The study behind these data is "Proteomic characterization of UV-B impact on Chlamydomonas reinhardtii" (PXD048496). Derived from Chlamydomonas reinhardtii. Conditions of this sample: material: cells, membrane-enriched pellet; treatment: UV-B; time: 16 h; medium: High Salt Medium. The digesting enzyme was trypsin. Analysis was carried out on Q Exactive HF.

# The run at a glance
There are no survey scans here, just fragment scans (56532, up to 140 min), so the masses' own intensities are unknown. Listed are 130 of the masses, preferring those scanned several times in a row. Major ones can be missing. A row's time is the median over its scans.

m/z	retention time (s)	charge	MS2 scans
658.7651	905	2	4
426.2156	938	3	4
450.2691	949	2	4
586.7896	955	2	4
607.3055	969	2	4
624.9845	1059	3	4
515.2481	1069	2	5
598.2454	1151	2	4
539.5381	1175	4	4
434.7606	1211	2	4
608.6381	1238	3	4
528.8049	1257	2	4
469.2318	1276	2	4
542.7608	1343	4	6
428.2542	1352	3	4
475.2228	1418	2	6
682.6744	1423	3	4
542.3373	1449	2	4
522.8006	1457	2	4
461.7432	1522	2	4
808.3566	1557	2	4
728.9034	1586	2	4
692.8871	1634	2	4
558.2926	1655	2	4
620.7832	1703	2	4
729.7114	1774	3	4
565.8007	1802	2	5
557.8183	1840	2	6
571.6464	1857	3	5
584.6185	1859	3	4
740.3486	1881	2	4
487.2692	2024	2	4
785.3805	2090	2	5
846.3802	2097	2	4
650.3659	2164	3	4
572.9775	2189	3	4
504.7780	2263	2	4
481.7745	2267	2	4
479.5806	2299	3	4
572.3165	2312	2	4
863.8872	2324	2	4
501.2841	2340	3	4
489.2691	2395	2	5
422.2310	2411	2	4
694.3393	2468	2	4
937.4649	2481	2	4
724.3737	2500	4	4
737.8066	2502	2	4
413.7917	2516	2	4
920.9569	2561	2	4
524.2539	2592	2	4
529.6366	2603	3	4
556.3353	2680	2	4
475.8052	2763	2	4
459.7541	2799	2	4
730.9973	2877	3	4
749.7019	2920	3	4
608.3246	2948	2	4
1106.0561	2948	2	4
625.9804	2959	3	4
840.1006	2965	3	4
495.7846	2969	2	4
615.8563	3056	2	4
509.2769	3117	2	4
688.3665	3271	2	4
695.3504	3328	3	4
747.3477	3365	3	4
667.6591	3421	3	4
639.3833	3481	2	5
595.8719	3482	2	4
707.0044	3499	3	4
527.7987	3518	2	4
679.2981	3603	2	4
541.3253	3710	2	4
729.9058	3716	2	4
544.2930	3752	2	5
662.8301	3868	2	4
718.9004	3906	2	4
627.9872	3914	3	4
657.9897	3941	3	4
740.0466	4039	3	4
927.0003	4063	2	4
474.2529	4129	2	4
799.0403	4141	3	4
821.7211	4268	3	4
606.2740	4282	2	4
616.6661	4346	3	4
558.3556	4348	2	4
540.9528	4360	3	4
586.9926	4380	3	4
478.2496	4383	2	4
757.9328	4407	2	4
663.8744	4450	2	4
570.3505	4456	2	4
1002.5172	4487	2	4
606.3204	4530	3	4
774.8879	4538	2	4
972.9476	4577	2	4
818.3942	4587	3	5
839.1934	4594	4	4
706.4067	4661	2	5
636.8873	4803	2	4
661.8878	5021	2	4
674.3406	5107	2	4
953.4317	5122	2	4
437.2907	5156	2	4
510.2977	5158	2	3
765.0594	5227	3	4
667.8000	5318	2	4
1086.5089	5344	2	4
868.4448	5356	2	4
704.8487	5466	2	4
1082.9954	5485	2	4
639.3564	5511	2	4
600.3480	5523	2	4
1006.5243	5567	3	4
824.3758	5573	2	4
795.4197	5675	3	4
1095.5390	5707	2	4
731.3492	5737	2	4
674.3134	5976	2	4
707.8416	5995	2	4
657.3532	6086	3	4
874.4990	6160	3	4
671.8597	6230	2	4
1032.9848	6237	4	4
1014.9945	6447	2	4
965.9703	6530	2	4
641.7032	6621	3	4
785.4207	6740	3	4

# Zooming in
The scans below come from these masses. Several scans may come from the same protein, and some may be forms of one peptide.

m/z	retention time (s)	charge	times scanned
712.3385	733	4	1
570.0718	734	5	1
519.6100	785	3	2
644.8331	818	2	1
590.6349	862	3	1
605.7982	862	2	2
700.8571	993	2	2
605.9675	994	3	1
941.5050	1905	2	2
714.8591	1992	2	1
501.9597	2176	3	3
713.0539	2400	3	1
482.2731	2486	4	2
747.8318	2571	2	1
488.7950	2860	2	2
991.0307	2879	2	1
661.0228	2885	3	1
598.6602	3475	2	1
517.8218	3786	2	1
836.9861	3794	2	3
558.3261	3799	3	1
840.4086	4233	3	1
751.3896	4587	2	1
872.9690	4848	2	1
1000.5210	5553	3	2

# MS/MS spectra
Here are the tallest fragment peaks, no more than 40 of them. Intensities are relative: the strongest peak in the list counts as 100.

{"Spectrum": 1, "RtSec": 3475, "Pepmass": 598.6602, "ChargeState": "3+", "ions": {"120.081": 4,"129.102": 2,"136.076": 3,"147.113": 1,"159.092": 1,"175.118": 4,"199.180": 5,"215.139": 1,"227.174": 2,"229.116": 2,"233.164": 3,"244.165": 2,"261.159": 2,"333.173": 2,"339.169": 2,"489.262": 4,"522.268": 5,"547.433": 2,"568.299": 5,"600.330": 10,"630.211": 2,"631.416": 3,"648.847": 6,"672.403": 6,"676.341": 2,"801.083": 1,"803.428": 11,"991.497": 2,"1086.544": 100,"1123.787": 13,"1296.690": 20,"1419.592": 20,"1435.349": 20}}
Matched peaks:
175.118: y1 +R
489.262: y4 +AGW
803.428: y6 +KW
1086.544: y9 +PAD
600.330: y10++ +L
1296.690: y11 +P
648.847: y11++
227.174: b2 +LL
199.180: a2
159.092: Imm-W
Proposed peptide: LLAAEPLPADKWAGWR
Confidence: probable
Runners-up: none

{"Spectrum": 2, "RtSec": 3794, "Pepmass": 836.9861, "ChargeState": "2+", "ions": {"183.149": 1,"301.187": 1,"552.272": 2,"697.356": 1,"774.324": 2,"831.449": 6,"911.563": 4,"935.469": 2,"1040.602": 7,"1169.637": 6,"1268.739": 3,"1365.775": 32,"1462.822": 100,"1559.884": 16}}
Matched peaks:
911.563: y8
1040.602: y9 +E
1169.637: y10 +E
1268.739: y11 +V
1365.775: y12 +P
1462.822: y13 +P
1559.884: y14 +P
183.149: a2
Proposed peptide: LPPPVEESQVLPVLR
Confidence: confident
Runners-up: none

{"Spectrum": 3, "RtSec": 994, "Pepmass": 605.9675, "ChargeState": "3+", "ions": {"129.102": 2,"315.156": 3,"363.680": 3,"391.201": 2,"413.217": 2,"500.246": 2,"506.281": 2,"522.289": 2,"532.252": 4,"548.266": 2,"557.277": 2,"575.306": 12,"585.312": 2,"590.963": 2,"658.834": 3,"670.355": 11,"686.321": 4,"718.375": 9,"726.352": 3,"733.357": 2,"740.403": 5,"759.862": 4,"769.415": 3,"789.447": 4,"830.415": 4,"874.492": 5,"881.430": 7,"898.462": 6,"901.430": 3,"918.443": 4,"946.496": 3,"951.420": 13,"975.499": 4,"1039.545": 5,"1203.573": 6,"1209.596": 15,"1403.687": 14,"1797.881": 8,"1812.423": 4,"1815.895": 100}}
Matched peaks:
918.443: y7
1203.573: y10 +GVE
658.834: y11++ +I
1403.687: y12 +S
759.862: y13++ +D
413.217: b3 +[Formyl]-RLD
500.246: b4 +S
670.355: b6 +IG
769.415: b7 +V
898.462: b8 +E
557.277: b10++ +NT
686.321: b12++ +EE
901.430: y7-NH3
881.430: b8-NH3
548.266: b10-H2O++
1815.895: precursor
Proposed peptide: [Formyl]-RLDSIGVENTEENRR
Confidence: likely
Runners-up: none

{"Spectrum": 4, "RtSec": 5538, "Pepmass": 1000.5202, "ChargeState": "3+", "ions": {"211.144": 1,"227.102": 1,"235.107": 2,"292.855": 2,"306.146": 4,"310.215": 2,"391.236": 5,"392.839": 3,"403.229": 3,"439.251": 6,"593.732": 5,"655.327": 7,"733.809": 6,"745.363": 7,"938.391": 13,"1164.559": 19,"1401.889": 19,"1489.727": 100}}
Matched peaks:
403.229: y3 +IDR
938.391: y8
1164.559: y10 +LL
1489.727: y13 +PEV
745.363: y13++
235.107: b2 +YA
306.146: b3 +A
211.144: int PI
227.102: int EP
439.251: int PIVE
Proposed peptide: YAAIAQNAGLVPIVEPEVLLD[Dehydrated]GEHDIDR
Confidence: unlikely
Runners-up: YAAIAQNAGLVPIVEPEVLLDGEHD[Dehydrated]IDR [unlikely]
Localization is not certain.

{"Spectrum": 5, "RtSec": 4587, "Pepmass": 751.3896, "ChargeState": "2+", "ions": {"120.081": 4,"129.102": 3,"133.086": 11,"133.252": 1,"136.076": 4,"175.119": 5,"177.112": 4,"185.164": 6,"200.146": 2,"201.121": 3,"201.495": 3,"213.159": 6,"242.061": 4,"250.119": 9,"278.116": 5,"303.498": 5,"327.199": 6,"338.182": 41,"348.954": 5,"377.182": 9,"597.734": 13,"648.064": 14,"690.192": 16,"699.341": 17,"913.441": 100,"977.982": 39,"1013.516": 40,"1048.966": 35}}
Matched peaks:
175.119: y1 +R
338.182: y2 +Y
699.341: y5 +FVD
913.441: y7 +VD
213.159: b2 +LV
327.199: b3 +N
185.164: a2
377.182: int VNY
120.081: Imm-F
136.076: Imm-Y
Proposed peptide: LVNYVVDFVDYR
Confidence: confident
Runners-up: none

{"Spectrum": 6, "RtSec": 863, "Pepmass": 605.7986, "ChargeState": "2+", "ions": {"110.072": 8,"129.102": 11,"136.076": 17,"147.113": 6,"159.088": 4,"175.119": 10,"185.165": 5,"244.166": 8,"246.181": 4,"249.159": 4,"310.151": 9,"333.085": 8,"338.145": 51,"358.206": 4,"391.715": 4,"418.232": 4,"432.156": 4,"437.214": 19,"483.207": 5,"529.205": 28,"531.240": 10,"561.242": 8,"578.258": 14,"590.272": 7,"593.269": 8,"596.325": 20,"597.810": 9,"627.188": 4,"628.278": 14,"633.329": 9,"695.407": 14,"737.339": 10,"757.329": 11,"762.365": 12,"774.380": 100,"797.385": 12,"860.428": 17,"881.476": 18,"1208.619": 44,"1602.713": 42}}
Matched peaks:
147.113: y1 +K
246.181: y2 +V
418.232: y4 +GD
578.258: y5 +C[Carbamidomethyl]
774.380: y7 +PV
338.145: b3 +[Formyl]-TAH
437.214: b4 +V
633.329: b6 +PV
483.207: b9++ +C[Carbamidomethyl]GD
129.102: y1-H2O
310.151: a3
333.085: int C[Carbamidomethyl]GD
432.156: int VC[Carbamidomethyl]GD
529.205: int PVC[Carbamidomethyl]GD
628.278: int PVC[Carbamidomethyl]GDV
110.072: Imm-H
Proposed peptide: [Formyl]-TAHVPVC[Carbamidomethyl]GDVK
Confidence: likely
Runners-up: none

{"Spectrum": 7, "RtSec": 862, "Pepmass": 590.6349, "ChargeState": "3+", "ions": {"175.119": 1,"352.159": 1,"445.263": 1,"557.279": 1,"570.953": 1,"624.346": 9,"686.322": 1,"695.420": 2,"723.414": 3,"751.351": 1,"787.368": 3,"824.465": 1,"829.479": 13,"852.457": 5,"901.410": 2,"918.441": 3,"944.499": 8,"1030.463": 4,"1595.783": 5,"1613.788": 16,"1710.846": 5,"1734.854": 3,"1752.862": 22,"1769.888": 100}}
Matched peaks:
175.119: y1 +R
445.263: y3 +NR
918.441: y7
1613.788: y14
624.346: b6
723.414: b7 +V
852.457: b8 +E
1595.783: b14
557.279: y4-NH3
686.322: y5-NH3
787.368: y6-NH3
901.410: y7-NH3
1030.463: y8-NH3
695.420: a7
824.465: a8
1769.888: precursor
Proposed peptide: RLD[Dehydrated]SIGVENTEENRR
Confidence: unlikely
Runners-up: RLDS[Dehydrated]IGVENTEENRR [unlikely]
Localization is not certain.

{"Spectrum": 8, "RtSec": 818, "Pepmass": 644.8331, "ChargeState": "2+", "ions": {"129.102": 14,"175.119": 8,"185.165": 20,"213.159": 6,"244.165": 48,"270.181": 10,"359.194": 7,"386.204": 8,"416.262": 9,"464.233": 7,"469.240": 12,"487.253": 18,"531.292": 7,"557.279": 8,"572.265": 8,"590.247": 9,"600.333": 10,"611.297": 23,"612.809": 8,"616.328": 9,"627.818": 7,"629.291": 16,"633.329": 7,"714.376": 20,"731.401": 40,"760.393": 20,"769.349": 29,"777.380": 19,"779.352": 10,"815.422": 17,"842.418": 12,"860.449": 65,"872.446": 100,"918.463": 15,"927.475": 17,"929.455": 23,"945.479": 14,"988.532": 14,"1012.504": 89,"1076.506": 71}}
Matched peaks:
244.165: y2 +PK
359.194: y3 +D
487.253: y4 +Q
600.333: y5 +I
714.376: y6 +N
815.422: y7 +T
872.446: y8 +G
1076.506: y10 +GM[Oxidation]
213.159: b2 +VL
270.181: b3 +G
129.102: y1-H2O
469.240: y4-H2O
1012.504: y10-CH4SO
557.279: b6-H2O
185.165: a2
386.204: int GTNI
Proposed peptide: VLGM[Oxidation]GTNIQDPK
Confidence: confident
Runners-up: none

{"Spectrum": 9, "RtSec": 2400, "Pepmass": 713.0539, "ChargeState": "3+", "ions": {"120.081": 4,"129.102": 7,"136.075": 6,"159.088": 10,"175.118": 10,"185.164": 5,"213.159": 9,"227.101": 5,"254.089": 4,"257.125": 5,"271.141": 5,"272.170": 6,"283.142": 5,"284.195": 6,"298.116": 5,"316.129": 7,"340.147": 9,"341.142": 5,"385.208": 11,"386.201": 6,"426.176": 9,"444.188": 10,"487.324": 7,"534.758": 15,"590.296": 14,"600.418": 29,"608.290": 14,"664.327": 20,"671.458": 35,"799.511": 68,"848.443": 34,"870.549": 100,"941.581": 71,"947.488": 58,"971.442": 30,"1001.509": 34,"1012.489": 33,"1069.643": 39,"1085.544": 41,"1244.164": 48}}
Matched peaks:
175.118: y1 +R
600.418: y5
671.458: y6 +A
799.511: y7 +Q
870.549: y8 +A
941.581: y9 +A
1069.643: y10 +Q
316.129: b2 +[Formyl]-TW
444.188: b3 +Q
534.758: b9++
298.116: b2-H2O
426.176: b3-H2O
227.101: int PE
271.141: int QAA
341.142: int PEN
Proposed peptide: [Formyl]-TWQGKPENVQAAQAALLKR
Confidence: probable
Runners-up: none

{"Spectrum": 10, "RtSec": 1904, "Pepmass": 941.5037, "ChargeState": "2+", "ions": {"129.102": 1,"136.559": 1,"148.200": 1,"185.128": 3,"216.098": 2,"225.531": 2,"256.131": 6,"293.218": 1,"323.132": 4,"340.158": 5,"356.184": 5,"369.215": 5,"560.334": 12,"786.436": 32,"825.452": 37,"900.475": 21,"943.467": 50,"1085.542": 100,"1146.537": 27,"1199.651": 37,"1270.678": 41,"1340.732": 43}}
Matched peaks:
560.334: y5
786.436: y7 +PE
900.475: y8 +N
1085.542: y11 +GGA
1340.732: y14 +AAL
185.128: b2 +LA
129.102: y1-H2O
216.098: int NT
340.158: int GANP
Proposed peptide: LAANTAAALGGANPEQTLAK
Confidence: probable
Runners-up: none

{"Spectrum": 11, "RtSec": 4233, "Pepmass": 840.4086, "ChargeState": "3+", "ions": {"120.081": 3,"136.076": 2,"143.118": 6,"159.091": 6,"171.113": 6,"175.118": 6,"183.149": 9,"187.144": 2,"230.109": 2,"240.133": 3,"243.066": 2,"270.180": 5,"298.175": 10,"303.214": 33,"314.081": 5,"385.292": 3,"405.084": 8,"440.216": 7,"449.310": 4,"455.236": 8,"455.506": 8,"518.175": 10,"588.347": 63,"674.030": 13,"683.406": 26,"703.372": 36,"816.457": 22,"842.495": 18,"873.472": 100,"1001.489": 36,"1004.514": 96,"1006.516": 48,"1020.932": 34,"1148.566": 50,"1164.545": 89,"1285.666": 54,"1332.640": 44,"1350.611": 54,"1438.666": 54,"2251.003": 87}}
Matched peaks:
175.118: y1 +R
303.214: y2 +K
588.347: y5 +GLD
703.372: y6 +D
816.457: y7 +L
873.472: y8 +G
1004.514: y9 +M
1164.545: y10 +C[Carbamidomethyl]
1350.611: y11 +W
171.113: b2 +GL
270.180: b3 +V
143.118: a2
298.175: int PLS
159.091: Imm-W
Proposed peptide: GLVPLSNTNGESWC[Carbamidomethyl]MGLDGLDKR
Confidence: confident
Runners-up: none

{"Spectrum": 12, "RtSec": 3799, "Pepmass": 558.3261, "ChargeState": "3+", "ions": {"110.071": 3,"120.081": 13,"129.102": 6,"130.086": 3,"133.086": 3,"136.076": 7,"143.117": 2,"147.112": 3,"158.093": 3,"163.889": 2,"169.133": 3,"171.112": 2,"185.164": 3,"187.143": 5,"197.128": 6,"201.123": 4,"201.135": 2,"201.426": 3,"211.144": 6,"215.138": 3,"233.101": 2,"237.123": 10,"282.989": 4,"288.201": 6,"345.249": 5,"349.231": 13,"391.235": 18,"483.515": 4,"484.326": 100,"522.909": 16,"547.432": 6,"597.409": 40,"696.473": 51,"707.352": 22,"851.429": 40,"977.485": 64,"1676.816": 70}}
Matched peaks:
288.201: y2 +LR
484.326: y4 +PV
597.409: y5 +L
696.473: y6 +V
211.144: b2 +LP
977.485: b9
158.093: y1-NH3
169.133: int PV-CO
197.128: int PV
391.235: int PPPV
Proposed peptide: LPPPVEESQVLPVLR
Confidence: probable
Runners-up: none

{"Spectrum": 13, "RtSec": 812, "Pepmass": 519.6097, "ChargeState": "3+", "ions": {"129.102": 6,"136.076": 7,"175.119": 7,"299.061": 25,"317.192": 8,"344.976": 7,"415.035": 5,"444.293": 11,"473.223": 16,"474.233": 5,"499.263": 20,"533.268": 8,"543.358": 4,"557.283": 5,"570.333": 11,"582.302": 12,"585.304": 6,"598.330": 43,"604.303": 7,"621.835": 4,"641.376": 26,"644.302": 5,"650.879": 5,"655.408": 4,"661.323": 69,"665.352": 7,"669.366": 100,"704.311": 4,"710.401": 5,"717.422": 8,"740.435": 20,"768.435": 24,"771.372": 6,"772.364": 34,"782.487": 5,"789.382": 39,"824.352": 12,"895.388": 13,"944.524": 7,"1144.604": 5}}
Matched peaks:
175.119: y1 +R
317.192: y3 +AA
533.268: y5 +TD
604.303: y6 +A
661.323: y7 +G
789.382: y8 +Q
499.263: b5
598.330: b6 +V
669.366: b7 +A
768.435: b8 +V
644.302: y7-NH3
771.372: y8-H2O
772.364: y8-NH3
570.333: a6
641.376: a7
740.435: a8
Proposed peptide: RADVGVAVQGATDAAR
Confidence: confident
Runners-up: none

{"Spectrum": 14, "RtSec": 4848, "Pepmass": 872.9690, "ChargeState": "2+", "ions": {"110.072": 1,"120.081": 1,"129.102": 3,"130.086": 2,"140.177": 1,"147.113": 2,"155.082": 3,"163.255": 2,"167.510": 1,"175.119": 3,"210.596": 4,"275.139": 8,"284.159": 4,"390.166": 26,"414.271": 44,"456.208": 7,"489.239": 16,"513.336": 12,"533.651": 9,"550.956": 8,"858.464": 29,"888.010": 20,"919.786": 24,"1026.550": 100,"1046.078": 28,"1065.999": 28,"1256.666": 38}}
Matched peaks:
147.113: y1 +K
414.271: y4 +PGI
513.336: y5 +V
275.139: b2 +[Formyl]-FV
390.166: b3 +D
489.239: b4 +V
129.102: y1-H2O
130.086: y1-NH3
120.081: Imm-F
Proposed peptide: [Formyl]-FVDVMKEQNIVPGIK
Confidence: possible
Runners-up: none

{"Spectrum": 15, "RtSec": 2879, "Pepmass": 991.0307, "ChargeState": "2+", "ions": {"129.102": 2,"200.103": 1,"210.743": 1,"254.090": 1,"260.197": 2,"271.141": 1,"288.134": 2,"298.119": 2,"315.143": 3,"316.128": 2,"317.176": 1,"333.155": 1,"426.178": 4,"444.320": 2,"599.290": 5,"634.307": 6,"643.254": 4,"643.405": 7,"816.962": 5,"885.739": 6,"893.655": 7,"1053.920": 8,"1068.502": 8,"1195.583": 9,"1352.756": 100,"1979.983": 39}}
Matched peaks:
260.197: y2 +LK
444.320: y4 +AL
643.405: y6 +QA
1352.756: y13
316.128: b2 +[Formyl]-TW
1068.502: b9
634.307: b11++ +QA
129.102: y1-H2O
298.119: b2-H2O
426.178: b3-H2O
288.134: a2
200.103: int QA
271.141: int QAA
315.143: int WQ
Proposed peptide: [Formyl]-TWQGKPENVQAAQAALLK
Confidence: unlikely
Runners-up: none

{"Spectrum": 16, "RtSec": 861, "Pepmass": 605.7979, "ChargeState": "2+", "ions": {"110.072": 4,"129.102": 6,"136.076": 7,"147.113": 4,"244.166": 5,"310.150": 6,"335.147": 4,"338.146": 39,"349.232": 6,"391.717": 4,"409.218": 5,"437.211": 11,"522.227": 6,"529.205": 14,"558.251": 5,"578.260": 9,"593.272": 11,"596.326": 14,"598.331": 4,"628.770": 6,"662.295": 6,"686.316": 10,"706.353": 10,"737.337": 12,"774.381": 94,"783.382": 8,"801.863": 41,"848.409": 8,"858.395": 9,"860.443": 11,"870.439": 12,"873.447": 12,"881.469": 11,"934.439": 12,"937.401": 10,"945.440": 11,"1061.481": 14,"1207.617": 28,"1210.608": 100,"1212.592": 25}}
Matched peaks:
147.113: y1 +K
578.260: y5
774.381: y7 +PV
873.447: y8 +V
338.146: b3 +[Formyl]-TAH
437.211: b4 +V
129.102: y1-H2O
310.150: a3
409.218: a4
529.205: int PVC[Carbamidomethyl]GD
110.072: Imm-H
Proposed peptide: [Formyl]-TAHVPVC[Carbamidomethyl]GDVK
Confidence: unlikely
Runners-up: none

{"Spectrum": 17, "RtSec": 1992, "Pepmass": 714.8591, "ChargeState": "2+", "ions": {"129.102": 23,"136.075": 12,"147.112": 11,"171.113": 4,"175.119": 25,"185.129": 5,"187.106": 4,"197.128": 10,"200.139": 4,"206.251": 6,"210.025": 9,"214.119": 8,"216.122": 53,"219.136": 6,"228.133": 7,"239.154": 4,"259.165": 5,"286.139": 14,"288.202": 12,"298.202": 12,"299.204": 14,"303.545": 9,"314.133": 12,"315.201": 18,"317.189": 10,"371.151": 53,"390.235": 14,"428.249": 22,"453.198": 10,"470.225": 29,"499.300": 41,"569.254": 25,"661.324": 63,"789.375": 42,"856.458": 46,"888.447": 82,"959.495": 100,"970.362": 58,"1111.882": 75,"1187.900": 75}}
Against scan 13, the neutral mass is about 128.10 Da lighter. Shared peaks include that scan's y1, y3, y7 and y8. Shifted by that mass: scan 13's b5 to 371.151 (b4 here), b6 to 470.225 (b5 here).
Matched peaks:
175.119: y1 +R
317.189: y3 +AA
661.324: y7
789.375: y8 +Q
888.447: y9 +V
959.495: y10 +A
314.133: b3 +[Formyl]-ADV
371.151: b4 +G
470.225: b5 +V
286.139: a3
171.113: int VA
200.139: int VQ-CO
228.133: int VQ
Proposed peptide: [Formyl]-ADVGVAVQGATDAAR
Confidence: likely
Runners-up: none

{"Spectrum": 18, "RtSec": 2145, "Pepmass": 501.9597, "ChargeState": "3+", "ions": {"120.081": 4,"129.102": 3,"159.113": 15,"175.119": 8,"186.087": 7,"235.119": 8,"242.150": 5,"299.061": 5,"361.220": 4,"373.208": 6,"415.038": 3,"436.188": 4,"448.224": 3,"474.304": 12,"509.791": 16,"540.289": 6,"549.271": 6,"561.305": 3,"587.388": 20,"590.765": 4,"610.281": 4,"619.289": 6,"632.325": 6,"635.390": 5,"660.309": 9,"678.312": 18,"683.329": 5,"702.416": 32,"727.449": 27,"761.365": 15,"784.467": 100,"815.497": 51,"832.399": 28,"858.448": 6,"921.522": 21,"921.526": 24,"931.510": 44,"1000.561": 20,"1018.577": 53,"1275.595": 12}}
Matched peaks:
175.119: y1 +R
727.449: y7
784.467: y8 +G
921.526: y9 +H
1018.577: y10 +P
509.791: y10++
373.208: b4
1000.561: y10-H2O
159.113: a2
235.119: int PH
Proposed peptide: SVVSIPHGPSIIAAR
Confidence: probable
Runners-up: none

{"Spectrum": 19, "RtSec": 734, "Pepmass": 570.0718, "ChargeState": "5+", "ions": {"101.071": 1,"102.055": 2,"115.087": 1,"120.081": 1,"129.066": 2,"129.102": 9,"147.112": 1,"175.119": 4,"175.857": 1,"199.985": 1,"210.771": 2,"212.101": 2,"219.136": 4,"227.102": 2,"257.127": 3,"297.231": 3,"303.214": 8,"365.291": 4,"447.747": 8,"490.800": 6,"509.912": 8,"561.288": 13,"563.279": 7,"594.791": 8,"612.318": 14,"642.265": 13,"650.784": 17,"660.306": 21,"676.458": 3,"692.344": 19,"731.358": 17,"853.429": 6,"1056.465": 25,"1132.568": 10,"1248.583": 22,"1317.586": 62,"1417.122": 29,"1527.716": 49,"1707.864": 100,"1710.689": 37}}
Matched peaks:
175.119: y1 +R
303.214: y2 +K
561.288: y4 +EE
1056.465: y8
1317.586: y10 +NF
1527.716: y12 +PI
509.912: y12+++
853.429: b7
1248.583: b10 +EEH
660.306: b11++ +A
650.784: y10-NH3++
101.071: Imm-Q
102.055: Imm-E
120.081: Imm-F
Proposed peptide: [Acetyl]-AEQEKPKEEHAPINFDENHEEKR
Confidence: probable
Runners-up: none

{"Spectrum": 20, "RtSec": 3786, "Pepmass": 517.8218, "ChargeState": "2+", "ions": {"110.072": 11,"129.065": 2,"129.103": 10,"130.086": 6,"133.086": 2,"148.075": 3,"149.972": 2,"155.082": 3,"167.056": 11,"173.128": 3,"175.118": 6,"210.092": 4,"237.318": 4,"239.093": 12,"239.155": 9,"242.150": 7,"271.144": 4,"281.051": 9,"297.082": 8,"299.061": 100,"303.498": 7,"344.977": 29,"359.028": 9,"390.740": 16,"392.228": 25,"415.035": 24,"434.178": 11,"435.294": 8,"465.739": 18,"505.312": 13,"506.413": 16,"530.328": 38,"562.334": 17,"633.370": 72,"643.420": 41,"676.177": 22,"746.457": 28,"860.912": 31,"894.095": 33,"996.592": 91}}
Matched peaks:
530.328: y6
643.420: y7 +L
390.740: y8++ +H
392.228: b3 +[Formyl]-LLH
505.312: b4 +L
562.334: b5 +G
633.370: b6 +A
746.457: b7 +L
129.103: y1-H2O
130.086: y1-NH3
242.150: int LGA
110.072: Imm-H
Proposed peptide: [Formyl]-LLHLGALAAK
Confidence: probable
Runners-up: none

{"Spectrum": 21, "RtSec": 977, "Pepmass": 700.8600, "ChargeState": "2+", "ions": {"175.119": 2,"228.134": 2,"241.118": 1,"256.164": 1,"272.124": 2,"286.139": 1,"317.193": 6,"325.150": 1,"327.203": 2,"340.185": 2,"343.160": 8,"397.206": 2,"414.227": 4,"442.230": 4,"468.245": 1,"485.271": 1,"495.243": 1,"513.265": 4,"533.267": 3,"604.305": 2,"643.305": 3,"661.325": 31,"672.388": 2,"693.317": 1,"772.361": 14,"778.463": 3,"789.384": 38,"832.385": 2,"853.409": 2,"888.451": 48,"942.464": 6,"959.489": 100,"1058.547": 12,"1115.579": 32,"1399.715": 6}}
Against scan 13, the neutral mass is about 156.10 Da lighter. Shared peaks include that scan's y1, y3, y5, y6, y7 and y8. Shifted by that mass: scan 13's b5 to 343.160 (b4 here), b6 to 442.230 (b5 here), b7 to 513.265 (b6 here).
Matched peaks:
175.119: y1 +R
317.193: y3 +AA
533.267: y5 +TD
604.305: y6 +A
661.325: y7 +G
789.384: y8 +Q
888.451: y9 +V
959.489: y10 +A
1115.579: y12 +GV
286.139: b3 +ADV
343.160: b4 +G
442.230: b5 +V
513.265: b6 +A
772.361: y8-NH3
942.464: y10-NH3
325.150: b4-H2O
485.271: a6
228.134: int VQ
256.164: int VGV
272.124: int DVG
327.203: int VGVA
Proposed peptide: ADVGVAVQGATDAAR
Confidence: confident
Runners-up: none

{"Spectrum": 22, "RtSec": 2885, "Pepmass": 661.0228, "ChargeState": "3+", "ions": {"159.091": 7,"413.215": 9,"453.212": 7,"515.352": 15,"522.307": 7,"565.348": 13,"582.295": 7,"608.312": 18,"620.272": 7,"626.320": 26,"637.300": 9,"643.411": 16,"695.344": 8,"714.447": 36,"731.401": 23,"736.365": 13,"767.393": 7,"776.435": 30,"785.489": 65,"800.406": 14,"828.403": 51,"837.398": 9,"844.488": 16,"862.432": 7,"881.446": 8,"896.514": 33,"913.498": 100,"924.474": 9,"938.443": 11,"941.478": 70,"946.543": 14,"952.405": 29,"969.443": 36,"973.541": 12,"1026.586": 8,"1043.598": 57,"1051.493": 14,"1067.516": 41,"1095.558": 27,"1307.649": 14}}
Matched peaks:
515.352: y5
643.411: y6 +Q
714.447: y7 +A
785.489: y8 +A
969.443: b8
896.514: y9-NH3
952.405: b8-NH3
413.215: int NVQA
159.091: Imm-W
Proposed peptide: [Formyl]-TWQGKPENVQAAQAALLK
Confidence: unlikely
Runners-up: none

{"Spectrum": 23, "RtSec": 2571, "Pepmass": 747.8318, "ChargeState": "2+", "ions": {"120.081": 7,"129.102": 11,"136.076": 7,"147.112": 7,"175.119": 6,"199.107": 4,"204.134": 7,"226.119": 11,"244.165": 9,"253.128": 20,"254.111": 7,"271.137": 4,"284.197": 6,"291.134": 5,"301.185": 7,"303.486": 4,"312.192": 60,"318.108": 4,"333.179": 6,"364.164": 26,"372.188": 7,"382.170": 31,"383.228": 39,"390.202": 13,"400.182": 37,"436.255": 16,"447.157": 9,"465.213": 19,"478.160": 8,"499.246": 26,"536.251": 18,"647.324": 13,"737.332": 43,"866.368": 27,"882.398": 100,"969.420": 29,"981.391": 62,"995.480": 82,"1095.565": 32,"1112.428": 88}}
Matched peaks:
147.112: y1 +K
204.134: y2 +G
364.164: y3 +C[Carbamidomethyl]
465.213: y4 +T
536.251: y5 +A
737.332: y7 +SN
866.368: y8 +E
981.391: y9 +D
1112.428: y10 +M
199.107: b2 +[Formyl]-GI
312.192: b3 +L
383.228: b4 +A
129.102: y1-H2O
284.197: a3
Proposed peptide: [Formyl]-GILAMDESNATC[Carbamidomethyl]GK
Confidence: probable
Runners-up: none

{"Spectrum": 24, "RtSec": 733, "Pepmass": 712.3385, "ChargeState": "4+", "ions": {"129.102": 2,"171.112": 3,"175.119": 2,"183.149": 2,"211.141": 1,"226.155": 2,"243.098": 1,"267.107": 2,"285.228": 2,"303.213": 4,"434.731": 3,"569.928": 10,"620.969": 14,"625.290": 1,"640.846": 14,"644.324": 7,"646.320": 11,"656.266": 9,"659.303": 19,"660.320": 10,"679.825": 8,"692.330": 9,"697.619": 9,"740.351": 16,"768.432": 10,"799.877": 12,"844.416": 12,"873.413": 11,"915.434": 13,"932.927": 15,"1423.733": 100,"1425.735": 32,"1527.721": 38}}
The same neutral mass as scan 19, at another charge and at about the same time. The peaks in common include scan 19's b11++, y1, y2 and y12.
Matched peaks:
175.119: y1 +R
303.213: y2 +K
659.303: y10++
1527.721: y12 +PI
799.877: y13++ +A
932.927: y15++ +EH
740.351: y18+++ +PKE
243.098: b2 +[Acetyl]-AE
660.320: b11++
Proposed peptide: [Acetyl]-AEQEKPKEEHAPINFDENHEEKR
Confidence: probable
Runners-up: none

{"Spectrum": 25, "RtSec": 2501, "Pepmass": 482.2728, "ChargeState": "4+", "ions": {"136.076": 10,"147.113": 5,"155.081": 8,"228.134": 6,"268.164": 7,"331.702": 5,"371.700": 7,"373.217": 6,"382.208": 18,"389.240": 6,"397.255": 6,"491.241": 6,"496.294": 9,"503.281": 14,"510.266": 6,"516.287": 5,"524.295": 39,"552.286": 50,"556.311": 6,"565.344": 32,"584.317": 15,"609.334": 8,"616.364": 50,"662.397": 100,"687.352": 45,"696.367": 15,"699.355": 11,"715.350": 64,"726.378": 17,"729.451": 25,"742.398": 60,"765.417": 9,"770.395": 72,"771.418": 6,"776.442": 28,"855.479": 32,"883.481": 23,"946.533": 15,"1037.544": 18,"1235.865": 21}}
Matched peaks:
147.113: y1 +K
397.255: y3 +HL
565.344: y5 +PA
662.397: y6 +P
331.702: y6++
776.442: y7 +N
584.317: b6
770.395: b7 +W
883.481: b8 +L
1037.544: b10 +PG
765.417: b15++
742.398: a7
855.479: a8
268.164: int LPG
382.208: int PGLN
Proposed peptide: ASARPTWLPGLNPPAHLK
Confidence: confident
Runners-up: none

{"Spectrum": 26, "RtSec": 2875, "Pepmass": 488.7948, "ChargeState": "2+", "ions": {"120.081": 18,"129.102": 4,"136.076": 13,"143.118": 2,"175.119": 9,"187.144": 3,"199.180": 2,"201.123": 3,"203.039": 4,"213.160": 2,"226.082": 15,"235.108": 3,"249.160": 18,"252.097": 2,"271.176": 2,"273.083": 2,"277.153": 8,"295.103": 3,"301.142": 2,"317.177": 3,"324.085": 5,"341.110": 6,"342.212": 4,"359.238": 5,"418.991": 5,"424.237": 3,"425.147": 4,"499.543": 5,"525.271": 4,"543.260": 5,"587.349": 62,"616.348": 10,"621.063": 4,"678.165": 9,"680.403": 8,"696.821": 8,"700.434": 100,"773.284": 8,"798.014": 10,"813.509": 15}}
Matched peaks:
175.119: y1 +R
359.238: y3 +AL
587.349: y5 +VE
700.434: y6 +I
813.509: y7 +L
277.153: b2 +YL
271.176: y2-NH3
342.212: y3-NH3
249.160: a2
213.160: int IV
136.076: Imm-Y
Proposed peptide: YLIVEALR
Confidence: confident
Runners-up: none

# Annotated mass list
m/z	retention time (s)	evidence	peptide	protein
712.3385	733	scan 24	[Acetyl]-AEQEKPKEEHAPINFDENHEEKR	Plasma membrane ATPase (A8IFK0)
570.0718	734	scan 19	[Acetyl]-AEQEKPKEEHAPINFDENHEEKR	Plasma membrane ATPase (A8IFK0)
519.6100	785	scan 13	RADVGVAVQGATDAAR	Plasma membrane ATPase (A8IFK0)
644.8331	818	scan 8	VLGM[Oxidation]GTNIQDPK	Plasma membrane ATPase (A8IFK0)
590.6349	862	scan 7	RLD[Dehydrated]SIGVENTEENRR (only a guess)	ALDCHL, if the peptide is right
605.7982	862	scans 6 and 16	[Formyl]-TAHVPVC[Carbamidomethyl]GDVK (uncertain)	Acetolactate synthase (O22547), if the peptide is right
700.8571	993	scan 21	ADVGVAVQGATDAAR	Plasma membrane ATPase (A8IFK0)
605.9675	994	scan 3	[Formyl]-RLDSIGVENTEENRR (uncertain)	ALDCHL, if the peptide is right
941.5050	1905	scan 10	LAANTAAALGGANPEQTLAK	Plasma membrane ATPase (A8IFK0)
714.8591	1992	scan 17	[Formyl]-ADVGVAVQGATDAAR (uncertain)	Plasma membrane ATPase (A8IFK0), if the peptide is right
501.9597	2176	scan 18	SVVSIPHGPSIIAAR	ALDCHL
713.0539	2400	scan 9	[Formyl]-TWQGKPENVQAAQAALLKR	ALDCHL
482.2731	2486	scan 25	ASARPTWLPGLNPPAHLK	Chlorophyll a-b binding protein, chloroplastic (Q8S567)
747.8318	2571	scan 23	[Formyl]-GILAMDESNATC[Carbamidomethyl]GK	ALDCHL
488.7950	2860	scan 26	YLIVEALR	Plasma membrane ATPase (A8IFK0)
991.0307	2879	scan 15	[Formyl]-TWQGKPENVQAAQAALLK (only a guess)	ALDCHL, if the peptide is right
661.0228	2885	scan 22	[Formyl]-TWQGKPENVQAAQAALLK (only a guess)	ALDCHL, if the peptide is right
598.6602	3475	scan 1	LLAAEPLPADKWAGWR	Acetolactate synthase (O22547)
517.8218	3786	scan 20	[Formyl]-LLHLGALAAK	Plasma membrane ATPase (A8IFK0)
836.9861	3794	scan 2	LPPPVEESQVLPVLR	Acetolactate synthase (O22547)
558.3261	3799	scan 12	LPPPVEESQVLPVLR	Acetolactate synthase (O22547)
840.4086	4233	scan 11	GLVPLSNTNGESWC[Carbamidomethyl]MGLDGLDKR	ALDCHL
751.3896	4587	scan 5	LVNYVVDFVDYR	Uncharacterized protein (A8J6H7)
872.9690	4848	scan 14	[Formyl]-FVDVMKEQNIVPGIK (only a guess)	ALDCHL, if the peptide is right
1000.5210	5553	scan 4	YAAIAQNAGLVPIVEPEVLLD[Dehydrated]GEHDIDR (only a guess)	ALDCHL, if the peptide is right

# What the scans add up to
- Scans 1, 2 and 12: 2 peptides of Acetolactate synthase (CHLRE_09g386758v5, O22547). These scans cover residues 281-295 and 426-441 of its 683 residues. Scans 6 and 16 may belong here too.
- Scans 8, 10, 13, 19, 20, 21, 24 and 26: 7 peptides of Plasma membrane ATPase (CHLRE_03g164600v5, A8IFK0). These scans cover residues 2-24, 348-357, 510-521, 559-566, 587-602 and 1055-1074 of its 1081 residues. Scan 17 may belong here too.
- Scans 9, 11, 18 and 23: 4 peptides of Fructose-bisphosphate aldolase 1, chloroplastic (ALDCHL, Q42690). These scans cover residues 47-60, 129-151, 167-181 and 327-345 of its 377 residues. Scans 3, 4, 7, 14, 15 and 22 may belong here too.